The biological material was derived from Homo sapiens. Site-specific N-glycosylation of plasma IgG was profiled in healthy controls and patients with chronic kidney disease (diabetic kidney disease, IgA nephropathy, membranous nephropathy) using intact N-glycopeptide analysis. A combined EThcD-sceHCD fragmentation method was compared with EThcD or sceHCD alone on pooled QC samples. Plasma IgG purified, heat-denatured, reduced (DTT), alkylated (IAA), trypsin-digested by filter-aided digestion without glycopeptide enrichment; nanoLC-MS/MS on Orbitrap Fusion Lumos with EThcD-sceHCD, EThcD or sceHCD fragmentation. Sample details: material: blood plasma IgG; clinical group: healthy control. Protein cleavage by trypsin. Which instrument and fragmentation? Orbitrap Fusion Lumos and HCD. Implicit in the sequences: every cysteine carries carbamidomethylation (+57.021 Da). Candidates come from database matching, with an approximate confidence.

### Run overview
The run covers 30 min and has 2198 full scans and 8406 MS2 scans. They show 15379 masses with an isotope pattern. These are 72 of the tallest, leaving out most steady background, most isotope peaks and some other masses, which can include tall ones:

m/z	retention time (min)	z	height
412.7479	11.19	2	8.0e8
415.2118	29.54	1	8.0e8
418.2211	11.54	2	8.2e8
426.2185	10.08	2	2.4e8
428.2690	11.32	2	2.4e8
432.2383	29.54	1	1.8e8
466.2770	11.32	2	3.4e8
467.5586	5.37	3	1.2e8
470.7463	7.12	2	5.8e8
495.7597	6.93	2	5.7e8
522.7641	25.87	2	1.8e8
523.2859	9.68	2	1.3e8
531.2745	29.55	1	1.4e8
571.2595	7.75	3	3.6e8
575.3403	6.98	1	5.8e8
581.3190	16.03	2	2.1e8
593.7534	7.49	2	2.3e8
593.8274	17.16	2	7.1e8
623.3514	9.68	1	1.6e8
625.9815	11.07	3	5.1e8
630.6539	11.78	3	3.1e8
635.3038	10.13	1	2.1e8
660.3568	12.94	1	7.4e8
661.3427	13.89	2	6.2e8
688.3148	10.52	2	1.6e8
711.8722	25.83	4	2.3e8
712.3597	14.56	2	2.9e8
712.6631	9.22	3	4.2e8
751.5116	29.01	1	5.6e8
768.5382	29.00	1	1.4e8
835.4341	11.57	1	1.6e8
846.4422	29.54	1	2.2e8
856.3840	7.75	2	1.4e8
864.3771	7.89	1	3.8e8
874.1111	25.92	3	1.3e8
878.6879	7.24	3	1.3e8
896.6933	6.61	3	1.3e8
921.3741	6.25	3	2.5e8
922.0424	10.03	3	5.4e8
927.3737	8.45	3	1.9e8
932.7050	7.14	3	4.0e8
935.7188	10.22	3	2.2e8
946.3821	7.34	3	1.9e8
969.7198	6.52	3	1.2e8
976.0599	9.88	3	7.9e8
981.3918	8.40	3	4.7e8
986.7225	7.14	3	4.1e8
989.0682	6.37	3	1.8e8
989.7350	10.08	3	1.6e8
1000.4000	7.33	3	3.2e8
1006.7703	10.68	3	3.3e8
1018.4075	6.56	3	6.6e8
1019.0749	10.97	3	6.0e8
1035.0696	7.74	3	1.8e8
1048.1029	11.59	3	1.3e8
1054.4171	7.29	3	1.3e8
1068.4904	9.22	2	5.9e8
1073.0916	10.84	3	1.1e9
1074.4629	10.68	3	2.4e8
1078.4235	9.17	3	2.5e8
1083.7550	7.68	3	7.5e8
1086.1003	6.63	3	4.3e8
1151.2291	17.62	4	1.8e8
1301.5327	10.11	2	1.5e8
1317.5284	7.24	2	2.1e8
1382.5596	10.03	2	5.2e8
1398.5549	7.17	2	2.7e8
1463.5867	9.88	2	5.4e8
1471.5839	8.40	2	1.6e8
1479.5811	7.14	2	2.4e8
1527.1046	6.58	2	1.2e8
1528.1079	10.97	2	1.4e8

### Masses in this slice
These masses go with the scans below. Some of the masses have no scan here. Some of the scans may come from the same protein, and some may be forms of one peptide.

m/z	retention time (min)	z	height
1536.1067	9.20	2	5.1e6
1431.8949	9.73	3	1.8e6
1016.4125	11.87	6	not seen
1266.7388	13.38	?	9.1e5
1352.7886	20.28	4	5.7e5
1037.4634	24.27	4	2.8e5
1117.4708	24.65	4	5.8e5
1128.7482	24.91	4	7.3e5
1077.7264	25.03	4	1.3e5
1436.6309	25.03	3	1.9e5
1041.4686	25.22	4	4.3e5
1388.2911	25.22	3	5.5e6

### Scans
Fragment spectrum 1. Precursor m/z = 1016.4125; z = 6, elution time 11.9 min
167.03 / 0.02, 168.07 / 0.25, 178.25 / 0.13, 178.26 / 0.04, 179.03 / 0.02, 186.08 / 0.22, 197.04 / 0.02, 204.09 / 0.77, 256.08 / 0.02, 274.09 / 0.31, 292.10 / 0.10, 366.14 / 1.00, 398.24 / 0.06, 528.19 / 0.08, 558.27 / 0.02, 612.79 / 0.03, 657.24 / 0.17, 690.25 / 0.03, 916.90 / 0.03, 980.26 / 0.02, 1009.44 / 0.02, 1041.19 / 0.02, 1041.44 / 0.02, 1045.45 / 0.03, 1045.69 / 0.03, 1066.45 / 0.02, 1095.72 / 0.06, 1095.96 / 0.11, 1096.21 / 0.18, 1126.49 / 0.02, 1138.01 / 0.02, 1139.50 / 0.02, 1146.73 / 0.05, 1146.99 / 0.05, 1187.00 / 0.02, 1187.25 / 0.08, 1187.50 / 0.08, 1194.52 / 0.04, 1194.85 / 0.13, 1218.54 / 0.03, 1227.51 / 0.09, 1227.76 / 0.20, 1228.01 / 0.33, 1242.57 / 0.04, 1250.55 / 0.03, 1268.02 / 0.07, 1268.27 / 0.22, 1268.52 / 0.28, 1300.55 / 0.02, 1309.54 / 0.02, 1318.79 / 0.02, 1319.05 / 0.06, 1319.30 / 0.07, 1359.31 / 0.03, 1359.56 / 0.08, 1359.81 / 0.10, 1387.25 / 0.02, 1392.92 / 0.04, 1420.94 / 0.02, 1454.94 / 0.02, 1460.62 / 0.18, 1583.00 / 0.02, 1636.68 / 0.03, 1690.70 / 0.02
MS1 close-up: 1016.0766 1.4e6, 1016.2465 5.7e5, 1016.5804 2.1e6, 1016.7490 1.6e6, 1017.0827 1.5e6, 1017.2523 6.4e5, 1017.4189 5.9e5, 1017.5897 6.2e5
Possible sequences:
1) YNSCAPACQVTCQHPEPLACPVQCVEGCHAHCPPGK with an N-glycan of about 1915 Da, composition not settled, taking the precursor as the M+2 isotope peak [0.90]
Peak annotations:
- 398.24: y(4)
- 558.27: y(5)
- 1636.68: y(14)
- 916.90: y(16)(2+)
- 1250.55: y(22)(2+)
- 1009.44: y(26)(3+)
- 1194.52: y(31)(3+)
- 1300.55: y(34)(3+)
- 168.07: HexNAc-2H2O
- 186.08: HexNAc-H2O
- 204.09: HexNAc
- 366.14: HexHexNAc
- 528.19: Hex2HexNAc
- 1095.72: Y1(4+)
- 1187.00: Y3(4+)
- 1227.51: Y4(4+)
- 1268.02: Y5(4+)
- 1392.92: Y0(3+)
- 1460.62: Y1(3+)
- 1095.96: Y1(4+) isotope
- 1096.21: Y1(4+) 2nd isotope
- 1187.25: Y3(4+) isotope
- 1187.50: Y3(4+) 2nd isotope
- 1194.85: y(31)(3+) isotope
- 1227.76: Y4(4+) isotope
- 1228.01: Y4(4+) 2nd isotope
- 1268.27: Y5(4+) isotope
- 1268.52: Y5(4+) 2nd isotope

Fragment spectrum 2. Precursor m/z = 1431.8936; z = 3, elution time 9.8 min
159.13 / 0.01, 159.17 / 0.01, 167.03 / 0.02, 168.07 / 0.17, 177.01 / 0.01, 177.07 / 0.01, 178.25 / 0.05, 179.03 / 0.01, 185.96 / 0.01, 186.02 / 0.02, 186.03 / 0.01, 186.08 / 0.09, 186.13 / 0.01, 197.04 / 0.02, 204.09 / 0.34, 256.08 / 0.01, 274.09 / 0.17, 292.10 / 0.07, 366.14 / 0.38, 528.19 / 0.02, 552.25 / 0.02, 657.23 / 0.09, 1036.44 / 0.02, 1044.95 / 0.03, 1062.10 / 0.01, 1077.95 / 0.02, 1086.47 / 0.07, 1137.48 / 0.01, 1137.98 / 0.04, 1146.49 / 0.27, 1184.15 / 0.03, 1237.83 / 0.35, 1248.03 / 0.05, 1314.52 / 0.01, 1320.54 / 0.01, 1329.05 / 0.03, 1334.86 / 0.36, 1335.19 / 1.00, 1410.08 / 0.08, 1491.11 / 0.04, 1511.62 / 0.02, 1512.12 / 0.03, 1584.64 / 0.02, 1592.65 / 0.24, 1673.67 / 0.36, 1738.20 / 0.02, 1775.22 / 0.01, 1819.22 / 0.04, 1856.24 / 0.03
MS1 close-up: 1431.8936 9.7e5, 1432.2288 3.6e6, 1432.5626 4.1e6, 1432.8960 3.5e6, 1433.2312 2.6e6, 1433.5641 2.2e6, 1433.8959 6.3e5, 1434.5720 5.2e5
Possible sequences: unassigned

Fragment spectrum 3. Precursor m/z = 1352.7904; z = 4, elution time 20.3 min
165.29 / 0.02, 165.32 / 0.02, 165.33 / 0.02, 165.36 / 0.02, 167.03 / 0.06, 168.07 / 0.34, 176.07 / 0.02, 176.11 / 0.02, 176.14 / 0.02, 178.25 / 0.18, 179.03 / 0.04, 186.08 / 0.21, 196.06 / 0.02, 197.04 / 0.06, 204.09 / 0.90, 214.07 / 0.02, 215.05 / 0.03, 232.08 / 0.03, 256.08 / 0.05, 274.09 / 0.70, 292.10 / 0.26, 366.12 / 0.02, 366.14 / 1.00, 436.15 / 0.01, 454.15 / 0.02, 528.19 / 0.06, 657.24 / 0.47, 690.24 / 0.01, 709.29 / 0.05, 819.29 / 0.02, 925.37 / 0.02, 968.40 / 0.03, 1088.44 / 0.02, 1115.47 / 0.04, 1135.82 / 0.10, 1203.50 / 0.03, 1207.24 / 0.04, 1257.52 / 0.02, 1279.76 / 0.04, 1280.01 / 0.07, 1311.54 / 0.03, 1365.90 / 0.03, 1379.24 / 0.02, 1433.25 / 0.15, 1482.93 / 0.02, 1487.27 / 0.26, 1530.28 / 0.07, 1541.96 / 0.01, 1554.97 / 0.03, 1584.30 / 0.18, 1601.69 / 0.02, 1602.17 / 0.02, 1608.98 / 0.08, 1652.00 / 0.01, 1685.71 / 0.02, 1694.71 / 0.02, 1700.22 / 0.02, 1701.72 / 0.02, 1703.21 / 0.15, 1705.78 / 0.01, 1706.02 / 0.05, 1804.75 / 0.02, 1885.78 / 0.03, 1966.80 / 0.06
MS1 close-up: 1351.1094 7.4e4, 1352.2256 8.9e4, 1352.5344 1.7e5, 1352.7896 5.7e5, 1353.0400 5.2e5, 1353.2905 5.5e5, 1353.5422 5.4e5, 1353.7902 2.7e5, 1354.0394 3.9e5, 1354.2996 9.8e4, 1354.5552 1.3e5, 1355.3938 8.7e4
Possible sequences: no confident match

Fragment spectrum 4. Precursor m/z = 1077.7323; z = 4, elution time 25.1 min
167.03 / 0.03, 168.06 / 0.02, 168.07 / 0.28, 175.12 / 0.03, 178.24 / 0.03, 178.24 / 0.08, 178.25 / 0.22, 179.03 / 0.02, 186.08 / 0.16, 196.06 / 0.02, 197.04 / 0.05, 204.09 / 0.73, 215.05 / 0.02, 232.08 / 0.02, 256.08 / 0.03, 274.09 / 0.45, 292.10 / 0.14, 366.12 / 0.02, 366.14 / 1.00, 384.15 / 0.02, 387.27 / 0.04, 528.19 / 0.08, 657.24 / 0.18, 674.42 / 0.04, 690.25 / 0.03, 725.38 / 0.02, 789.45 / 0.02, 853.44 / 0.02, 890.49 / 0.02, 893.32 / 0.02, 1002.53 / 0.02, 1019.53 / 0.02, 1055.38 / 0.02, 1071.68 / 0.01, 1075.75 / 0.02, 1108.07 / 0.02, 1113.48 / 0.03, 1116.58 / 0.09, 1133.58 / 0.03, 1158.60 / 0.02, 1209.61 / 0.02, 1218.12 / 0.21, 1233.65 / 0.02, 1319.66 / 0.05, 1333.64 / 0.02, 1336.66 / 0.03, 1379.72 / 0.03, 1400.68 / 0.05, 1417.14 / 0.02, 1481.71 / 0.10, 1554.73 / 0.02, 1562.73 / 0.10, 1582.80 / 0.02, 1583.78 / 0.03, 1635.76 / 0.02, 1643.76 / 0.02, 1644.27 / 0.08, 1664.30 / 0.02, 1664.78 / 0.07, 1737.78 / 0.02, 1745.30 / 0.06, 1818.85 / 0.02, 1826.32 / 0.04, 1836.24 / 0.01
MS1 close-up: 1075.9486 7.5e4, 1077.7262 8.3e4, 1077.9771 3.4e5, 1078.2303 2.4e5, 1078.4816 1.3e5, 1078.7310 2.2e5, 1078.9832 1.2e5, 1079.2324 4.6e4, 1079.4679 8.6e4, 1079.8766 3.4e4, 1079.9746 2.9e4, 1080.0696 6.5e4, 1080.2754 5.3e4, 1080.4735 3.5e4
Possible sequences:
1) LDAPTNLQFVN[Glycan:HexNAc4Hex6NeuAc1]ETDSTVLVR [0.90]
Peak annotations:
- 175.12: y(1)
- 387.27: y(3)
- 674.42: y(6)
- 789.45: y(7)
- 890.49: y(8)
- 1019.53: y(9)
- 1133.58: y(10)
- 1379.72: y(12)
- 1002.53: y(18)(2+)
- 725.38: b(7)
- 853.44: b(8)
- 168.07: HexNAc-2H2O
- 186.08: HexNAc-H2O
- 204.09: HexNAc
- 274.09: NeuAc-H2O
- 292.10: NeuAc
- 366.14: HexHexNAc
- 528.19: Hex2HexNAc
- 657.24: HexHexNAcNeuAc
- 1116.58: Y0(2+)
- 1218.12: Y1(2+)
- 1319.66: Y2(2+)
- 1400.68: Y3(2+)
- 1481.71: Y4(2+)
- 1562.73: Y5(2+)

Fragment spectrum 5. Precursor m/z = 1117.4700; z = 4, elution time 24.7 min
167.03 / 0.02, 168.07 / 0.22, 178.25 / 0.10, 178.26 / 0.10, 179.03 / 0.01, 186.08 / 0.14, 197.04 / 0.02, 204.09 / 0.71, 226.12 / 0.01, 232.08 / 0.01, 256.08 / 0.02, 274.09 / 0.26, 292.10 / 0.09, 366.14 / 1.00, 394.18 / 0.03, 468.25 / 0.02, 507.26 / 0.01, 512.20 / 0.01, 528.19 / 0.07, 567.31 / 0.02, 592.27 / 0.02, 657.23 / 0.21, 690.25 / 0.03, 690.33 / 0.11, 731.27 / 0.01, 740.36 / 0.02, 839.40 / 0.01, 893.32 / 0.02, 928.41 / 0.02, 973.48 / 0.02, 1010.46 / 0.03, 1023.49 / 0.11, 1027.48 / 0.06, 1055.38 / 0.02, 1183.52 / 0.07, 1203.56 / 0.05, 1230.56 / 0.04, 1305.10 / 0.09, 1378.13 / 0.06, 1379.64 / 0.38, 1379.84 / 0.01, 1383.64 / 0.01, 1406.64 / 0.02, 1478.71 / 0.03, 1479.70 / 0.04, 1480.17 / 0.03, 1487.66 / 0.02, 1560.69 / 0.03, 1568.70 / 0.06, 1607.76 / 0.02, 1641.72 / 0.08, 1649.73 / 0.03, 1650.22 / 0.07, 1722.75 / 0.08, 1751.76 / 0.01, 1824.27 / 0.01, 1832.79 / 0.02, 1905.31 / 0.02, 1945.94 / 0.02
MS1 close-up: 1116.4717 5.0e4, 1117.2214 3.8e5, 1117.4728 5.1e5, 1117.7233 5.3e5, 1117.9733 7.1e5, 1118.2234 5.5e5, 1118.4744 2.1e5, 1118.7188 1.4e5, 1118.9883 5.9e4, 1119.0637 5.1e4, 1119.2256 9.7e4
Possible sequences:
1) N[Glycan:HexNAc4Hex5Fuc1NeuAc1]VSCPQLEVPVCPSGFQLSCK selected as M+1 [0.90]
Peak annotations:
- 394.18: y(3)
- 507.26: y(4)
- 839.40: y(7)
- 1023.49: y(9)
- 1183.52: y(10)
- 592.27: y(10)(2+)
- 1379.64: y(12)
- 690.33: y(12)(2+)
- 1478.71: y(13)
- 1607.76: y(14)
- 1945.94: y(17)
- 973.48: y(17)(2+)
- 928.41: b(8)
- 1027.48: b(9)
- 1383.64: b(12)
- 1010.46: b(9)-17
- 168.07: HexNAc-2H2O
- 186.08: HexNAc-H2O
- 204.09: HexNAc
- 274.09: NeuAc-H2O
- 292.10: NeuAc
- 366.14: HexHexNAc
- 512.20: HexHexNAcFuc
- 528.19: Hex2HexNAc
- 657.23: HexHexNAcNeuAc
- 1203.56: Y0(2+)
- 1305.10: Y1(2+)
- 1378.13: Y1+Fuc(2+)
- 1406.64: Y2(2+)
- 1487.66: Y3(2+)
- 1568.70: Y4(2+)
- 1649.73: Y5(2+)
- 226.12: int. PQ
- 468.25: int. PQLE
- 567.31: int. PQLEV
- 1650.22: Y5(2+) isotope

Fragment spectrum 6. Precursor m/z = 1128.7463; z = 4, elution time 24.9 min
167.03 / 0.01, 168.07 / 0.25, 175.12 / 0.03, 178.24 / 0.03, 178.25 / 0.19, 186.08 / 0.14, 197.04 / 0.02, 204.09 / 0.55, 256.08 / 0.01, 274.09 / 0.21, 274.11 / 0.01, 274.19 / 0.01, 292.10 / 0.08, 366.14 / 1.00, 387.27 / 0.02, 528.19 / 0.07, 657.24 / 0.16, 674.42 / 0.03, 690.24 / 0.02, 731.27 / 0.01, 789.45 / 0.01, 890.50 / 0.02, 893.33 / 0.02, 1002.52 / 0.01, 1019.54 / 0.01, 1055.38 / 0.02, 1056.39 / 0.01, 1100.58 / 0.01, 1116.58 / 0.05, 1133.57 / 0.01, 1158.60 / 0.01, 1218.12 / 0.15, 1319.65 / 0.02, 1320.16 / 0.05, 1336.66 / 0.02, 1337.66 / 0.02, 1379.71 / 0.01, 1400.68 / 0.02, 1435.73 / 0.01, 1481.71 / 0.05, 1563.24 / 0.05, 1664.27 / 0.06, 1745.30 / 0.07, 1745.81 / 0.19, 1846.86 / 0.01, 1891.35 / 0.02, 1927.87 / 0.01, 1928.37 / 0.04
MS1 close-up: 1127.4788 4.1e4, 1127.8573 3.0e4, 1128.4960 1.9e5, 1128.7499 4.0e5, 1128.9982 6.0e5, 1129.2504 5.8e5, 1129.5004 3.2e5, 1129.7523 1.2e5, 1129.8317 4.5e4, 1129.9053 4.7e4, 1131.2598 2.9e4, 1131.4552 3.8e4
Possible sequences:
1) LDAPTNLQFVN[Glycan:HexNAc5Hex6NeuAc1]ETDSTVLVR selected as M+1 [0.90]
Peak annotations:
- 175.12: y(1)
- 274.19: y(2)
- 387.27: y(3)
- 674.42: y(6)
- 789.45: y(7)
- 890.50: y(8)
- 1019.54: y(9)
- 1133.57: y(10)
- 1379.71: y(12)
- 1002.52: y(18)(2+)
- 168.07: HexNAc-2H2O
- 186.08: HexNAc-H2O
- 204.09: HexNAc
- 274.09: NeuAc-H2O
- 292.10: NeuAc
- 366.14: HexHexNAc
- 528.19: Hex2HexNAc
- 657.24: HexHexNAcNeuAc
- 1116.58: Y0(2+)
- 1218.12: Y1(2+)
- 1319.65: Y2(2+)
- 1400.68: Y3(2+)
- 1481.71: Y4(2+)
- 1320.16: Y2(2+) isotope

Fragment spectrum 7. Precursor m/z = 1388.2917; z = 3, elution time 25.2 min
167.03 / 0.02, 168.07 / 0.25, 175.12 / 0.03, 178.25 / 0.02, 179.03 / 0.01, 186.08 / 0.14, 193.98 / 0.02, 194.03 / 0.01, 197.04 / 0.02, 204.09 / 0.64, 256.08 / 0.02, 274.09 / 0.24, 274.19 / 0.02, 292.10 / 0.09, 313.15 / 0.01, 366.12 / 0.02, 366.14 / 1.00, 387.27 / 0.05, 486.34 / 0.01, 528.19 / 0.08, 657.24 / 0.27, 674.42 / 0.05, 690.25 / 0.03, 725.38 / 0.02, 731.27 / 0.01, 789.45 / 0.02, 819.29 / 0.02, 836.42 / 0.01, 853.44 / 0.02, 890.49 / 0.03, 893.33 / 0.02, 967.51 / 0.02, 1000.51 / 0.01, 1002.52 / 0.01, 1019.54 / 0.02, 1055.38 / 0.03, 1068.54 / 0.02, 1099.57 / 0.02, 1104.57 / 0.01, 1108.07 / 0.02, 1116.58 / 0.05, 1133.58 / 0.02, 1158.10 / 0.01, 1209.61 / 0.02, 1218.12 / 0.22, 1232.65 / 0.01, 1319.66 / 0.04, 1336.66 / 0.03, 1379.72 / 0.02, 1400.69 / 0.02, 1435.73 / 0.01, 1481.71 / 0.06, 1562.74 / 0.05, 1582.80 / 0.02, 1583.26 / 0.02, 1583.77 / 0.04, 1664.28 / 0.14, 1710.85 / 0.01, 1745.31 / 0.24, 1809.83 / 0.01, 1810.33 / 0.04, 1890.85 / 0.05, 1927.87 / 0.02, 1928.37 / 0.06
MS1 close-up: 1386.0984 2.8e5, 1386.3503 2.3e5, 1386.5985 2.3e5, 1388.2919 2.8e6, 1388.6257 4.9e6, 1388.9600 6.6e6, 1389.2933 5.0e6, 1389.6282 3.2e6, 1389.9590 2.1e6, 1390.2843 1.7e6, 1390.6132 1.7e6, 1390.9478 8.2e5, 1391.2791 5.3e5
Possible sequences:
1) LDAPTNLQFVNETDSTVLVR carrying about 1931 Da of N-glycan of unsettled composition [0.90]
Peak annotations:
- 175.12: y(1)
- 274.19: y(2)
- 387.27: y(3)
- 486.34: y(4)
- 674.42: y(6)
- 789.45: y(7)
- 890.49: y(8)
- 1019.54: y(9)
- 1133.58: y(10)
- 1232.65: y(11)
- 1379.72: y(12)
- 1002.52: y(18)(2+)
- 725.38: b(7)
- 853.44: b(8)
- 1000.51: b(9)
- 1099.57: b(10)
- 836.42: b(8)-17
- 168.07: HexNAc-2H2O
- 186.08: HexNAc-H2O
- 204.09: HexNAc
- 366.14: HexHexNAc
- 528.19: Hex2HexNAc
- 1116.58: Y0(2+)
- 1218.12: Y1(2+)
- 1319.66: Y2(2+)
- 1400.69: Y3(2+)
- 1481.71: Y4(2+)
- 1562.74: Y5(2+)
- 313.15: int. PTN

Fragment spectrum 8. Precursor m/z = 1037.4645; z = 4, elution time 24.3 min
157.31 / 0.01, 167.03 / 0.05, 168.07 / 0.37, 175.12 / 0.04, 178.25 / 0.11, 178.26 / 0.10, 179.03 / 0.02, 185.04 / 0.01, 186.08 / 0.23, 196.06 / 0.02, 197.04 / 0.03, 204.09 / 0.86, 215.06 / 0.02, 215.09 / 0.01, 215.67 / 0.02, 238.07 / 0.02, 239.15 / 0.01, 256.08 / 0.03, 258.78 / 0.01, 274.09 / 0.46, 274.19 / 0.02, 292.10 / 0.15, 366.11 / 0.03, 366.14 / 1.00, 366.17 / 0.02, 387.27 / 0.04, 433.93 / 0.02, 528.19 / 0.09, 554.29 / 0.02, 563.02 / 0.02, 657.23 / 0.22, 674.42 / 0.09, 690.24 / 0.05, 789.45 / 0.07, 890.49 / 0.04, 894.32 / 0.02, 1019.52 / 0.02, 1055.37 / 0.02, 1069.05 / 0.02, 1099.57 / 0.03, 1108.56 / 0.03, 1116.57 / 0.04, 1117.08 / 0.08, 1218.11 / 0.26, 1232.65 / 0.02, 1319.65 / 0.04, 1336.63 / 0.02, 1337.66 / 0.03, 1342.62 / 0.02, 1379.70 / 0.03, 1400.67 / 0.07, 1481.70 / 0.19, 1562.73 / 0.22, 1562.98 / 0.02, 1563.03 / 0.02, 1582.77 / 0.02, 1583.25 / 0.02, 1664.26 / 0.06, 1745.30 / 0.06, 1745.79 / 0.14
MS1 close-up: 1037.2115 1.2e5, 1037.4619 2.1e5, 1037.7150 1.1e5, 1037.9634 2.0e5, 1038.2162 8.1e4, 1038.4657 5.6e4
Possible sequences:
1) LDAPTNLQFVN[Glycan:HexNAc4Hex5NeuAc1]ETDSTVLVR selected as M+1 [0.90]
Peak annotations:
- 175.12: y(1)
- 274.19: y(2)
- 387.27: y(3)
- 674.42: y(6)
- 789.45: y(7)
- 890.49: y(8)
- 1232.65: y(11)
- 1379.70: y(12)
- 1099.57: b(10)
- 168.07: HexNAc-2H2O
- 186.08: HexNAc-H2O
- 204.09: HexNAc
- 274.09: NeuAc-H2O
- 292.10: NeuAc
- 366.14: HexHexNAc
- 528.19: Hex2HexNAc
- 657.23: HexHexNAcNeuAc
- 1218.11: Y1(2+)
- 1319.65: Y2(2+)
- 1400.67: Y3(2+)
- 1481.70: Y4(2+)
- 1562.73: Y5(2+)
- 554.29: int. PTNLQ

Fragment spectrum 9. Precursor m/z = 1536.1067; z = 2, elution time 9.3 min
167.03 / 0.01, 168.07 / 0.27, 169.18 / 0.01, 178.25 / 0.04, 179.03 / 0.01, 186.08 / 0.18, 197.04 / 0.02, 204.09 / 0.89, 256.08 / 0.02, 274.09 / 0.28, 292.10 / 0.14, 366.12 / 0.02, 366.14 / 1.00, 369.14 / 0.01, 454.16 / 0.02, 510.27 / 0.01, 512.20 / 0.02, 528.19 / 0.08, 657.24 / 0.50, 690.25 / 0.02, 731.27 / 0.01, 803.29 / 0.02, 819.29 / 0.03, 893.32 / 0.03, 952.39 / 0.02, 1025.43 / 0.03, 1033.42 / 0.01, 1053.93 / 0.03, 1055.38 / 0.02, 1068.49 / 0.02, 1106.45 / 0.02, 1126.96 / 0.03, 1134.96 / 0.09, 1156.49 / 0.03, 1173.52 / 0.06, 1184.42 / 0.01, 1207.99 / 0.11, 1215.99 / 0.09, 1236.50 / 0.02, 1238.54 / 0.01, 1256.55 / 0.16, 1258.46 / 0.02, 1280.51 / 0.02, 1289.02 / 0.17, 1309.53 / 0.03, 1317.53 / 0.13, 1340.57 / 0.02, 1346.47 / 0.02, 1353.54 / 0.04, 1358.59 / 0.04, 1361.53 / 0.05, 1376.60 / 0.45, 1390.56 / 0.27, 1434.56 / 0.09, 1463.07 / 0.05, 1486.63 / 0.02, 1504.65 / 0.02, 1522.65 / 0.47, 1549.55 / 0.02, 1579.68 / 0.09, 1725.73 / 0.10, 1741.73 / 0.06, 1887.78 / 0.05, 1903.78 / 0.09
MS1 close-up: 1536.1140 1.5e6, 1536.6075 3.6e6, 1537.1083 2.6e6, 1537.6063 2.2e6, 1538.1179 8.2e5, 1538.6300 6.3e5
Possible sequences: unassigned

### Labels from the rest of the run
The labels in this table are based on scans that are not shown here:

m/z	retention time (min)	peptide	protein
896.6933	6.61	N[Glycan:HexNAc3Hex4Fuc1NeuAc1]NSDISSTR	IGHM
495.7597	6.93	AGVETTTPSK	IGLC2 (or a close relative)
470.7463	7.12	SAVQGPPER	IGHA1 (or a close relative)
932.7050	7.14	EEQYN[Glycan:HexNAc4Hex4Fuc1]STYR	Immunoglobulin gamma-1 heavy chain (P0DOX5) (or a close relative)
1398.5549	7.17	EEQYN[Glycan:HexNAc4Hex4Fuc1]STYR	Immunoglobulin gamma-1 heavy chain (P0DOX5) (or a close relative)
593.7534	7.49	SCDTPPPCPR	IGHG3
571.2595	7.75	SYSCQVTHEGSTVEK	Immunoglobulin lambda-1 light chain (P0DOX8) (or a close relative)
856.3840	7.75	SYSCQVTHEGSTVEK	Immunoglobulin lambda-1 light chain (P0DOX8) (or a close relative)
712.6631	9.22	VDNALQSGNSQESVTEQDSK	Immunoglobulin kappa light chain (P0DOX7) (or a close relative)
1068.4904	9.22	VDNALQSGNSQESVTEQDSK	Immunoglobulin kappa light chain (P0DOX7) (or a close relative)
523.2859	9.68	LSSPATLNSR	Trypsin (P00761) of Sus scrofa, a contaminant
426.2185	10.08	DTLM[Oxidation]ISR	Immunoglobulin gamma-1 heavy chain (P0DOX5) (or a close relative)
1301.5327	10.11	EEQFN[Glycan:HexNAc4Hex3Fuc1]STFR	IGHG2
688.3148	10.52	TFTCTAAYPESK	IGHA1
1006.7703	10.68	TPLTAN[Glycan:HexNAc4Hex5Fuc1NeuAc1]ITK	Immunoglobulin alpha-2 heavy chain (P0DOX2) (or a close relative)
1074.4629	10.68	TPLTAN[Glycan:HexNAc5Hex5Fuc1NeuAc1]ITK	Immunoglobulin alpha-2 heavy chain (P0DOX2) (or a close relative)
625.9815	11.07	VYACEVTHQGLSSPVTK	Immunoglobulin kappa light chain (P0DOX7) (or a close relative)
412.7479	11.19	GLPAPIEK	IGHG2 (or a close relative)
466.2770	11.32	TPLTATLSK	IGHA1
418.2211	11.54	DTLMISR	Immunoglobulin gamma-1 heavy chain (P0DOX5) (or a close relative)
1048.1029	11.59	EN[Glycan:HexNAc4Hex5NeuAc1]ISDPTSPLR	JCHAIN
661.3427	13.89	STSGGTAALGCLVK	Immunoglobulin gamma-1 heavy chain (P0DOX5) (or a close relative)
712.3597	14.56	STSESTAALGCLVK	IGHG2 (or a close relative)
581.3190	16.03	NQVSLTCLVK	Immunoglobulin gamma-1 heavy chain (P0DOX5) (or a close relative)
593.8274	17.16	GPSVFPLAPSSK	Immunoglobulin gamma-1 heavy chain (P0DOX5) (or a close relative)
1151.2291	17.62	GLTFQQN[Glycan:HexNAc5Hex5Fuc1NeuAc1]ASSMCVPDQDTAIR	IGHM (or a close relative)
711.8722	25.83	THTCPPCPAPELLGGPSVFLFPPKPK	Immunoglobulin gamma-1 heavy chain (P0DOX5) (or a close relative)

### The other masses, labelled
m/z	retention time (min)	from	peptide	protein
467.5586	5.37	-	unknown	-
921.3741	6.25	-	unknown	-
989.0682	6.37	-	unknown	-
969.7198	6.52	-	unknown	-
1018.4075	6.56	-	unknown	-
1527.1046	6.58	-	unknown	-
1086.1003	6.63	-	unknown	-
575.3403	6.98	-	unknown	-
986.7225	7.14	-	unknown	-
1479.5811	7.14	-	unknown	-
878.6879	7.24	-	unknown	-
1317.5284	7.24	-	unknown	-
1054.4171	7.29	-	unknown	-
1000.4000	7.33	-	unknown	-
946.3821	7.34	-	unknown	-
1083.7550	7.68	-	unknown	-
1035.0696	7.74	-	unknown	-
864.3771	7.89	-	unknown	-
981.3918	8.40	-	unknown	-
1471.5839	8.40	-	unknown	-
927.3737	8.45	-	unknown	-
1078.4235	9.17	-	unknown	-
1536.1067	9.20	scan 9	unknown	-
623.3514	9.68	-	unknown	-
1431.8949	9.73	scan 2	unknown	-
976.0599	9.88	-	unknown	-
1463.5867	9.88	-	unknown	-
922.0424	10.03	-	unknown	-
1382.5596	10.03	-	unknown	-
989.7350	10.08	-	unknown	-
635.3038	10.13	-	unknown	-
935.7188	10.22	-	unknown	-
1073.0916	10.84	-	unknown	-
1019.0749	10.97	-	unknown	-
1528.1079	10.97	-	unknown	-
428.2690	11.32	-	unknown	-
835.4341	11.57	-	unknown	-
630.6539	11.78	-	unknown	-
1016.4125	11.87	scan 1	YNSCAPACQVTCQHPEPLACPVQCVEGCHAHCPPGK, glycosylated (about 1915 Da of glycan, composition uncertain), taking the precursor as the M+2 isotope peak	VWF
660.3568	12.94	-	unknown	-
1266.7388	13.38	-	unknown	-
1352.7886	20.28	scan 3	unknown	-
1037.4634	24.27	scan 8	LDAPTNLQFVN[Glycan:HexNAc4Hex5NeuAc1]ETDSTVLVR selected as M+1	FN1
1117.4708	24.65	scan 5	N[Glycan:HexNAc4Hex5Fuc1NeuAc1]VSCPQLEVPVCPSGFQLSCK selected as M+1	VWF
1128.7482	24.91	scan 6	LDAPTNLQFVN[Glycan:HexNAc5Hex6NeuAc1]ETDSTVLVR selected as M+1	FN1
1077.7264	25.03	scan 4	LDAPTNLQFVN[Glycan:HexNAc4Hex6NeuAc1]ETDSTVLVR	FN1
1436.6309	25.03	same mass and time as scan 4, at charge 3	LDAPTNLQFVN[Glycan:HexNAc4Hex6NeuAc1]ETDSTVLVR	FN1
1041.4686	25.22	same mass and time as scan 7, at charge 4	LDAPTNLQFVNETDSTVLVR, glycosylated (about 1931 Da of glycan, composition uncertain)	FN1
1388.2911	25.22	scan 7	LDAPTNLQFVNETDSTVLVR, glycosylated (about 1931 Da of glycan, composition uncertain)	FN1
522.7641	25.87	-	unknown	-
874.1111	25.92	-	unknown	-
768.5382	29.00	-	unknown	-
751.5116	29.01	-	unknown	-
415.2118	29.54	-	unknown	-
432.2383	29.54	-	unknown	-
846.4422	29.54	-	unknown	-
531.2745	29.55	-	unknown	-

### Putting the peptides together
- Scans 1 and 5: 2 peptides of von Willebrand factor (VWF, P04275). These scans cover residues 1146-1181 and 2546-2566 of its 2813 residues.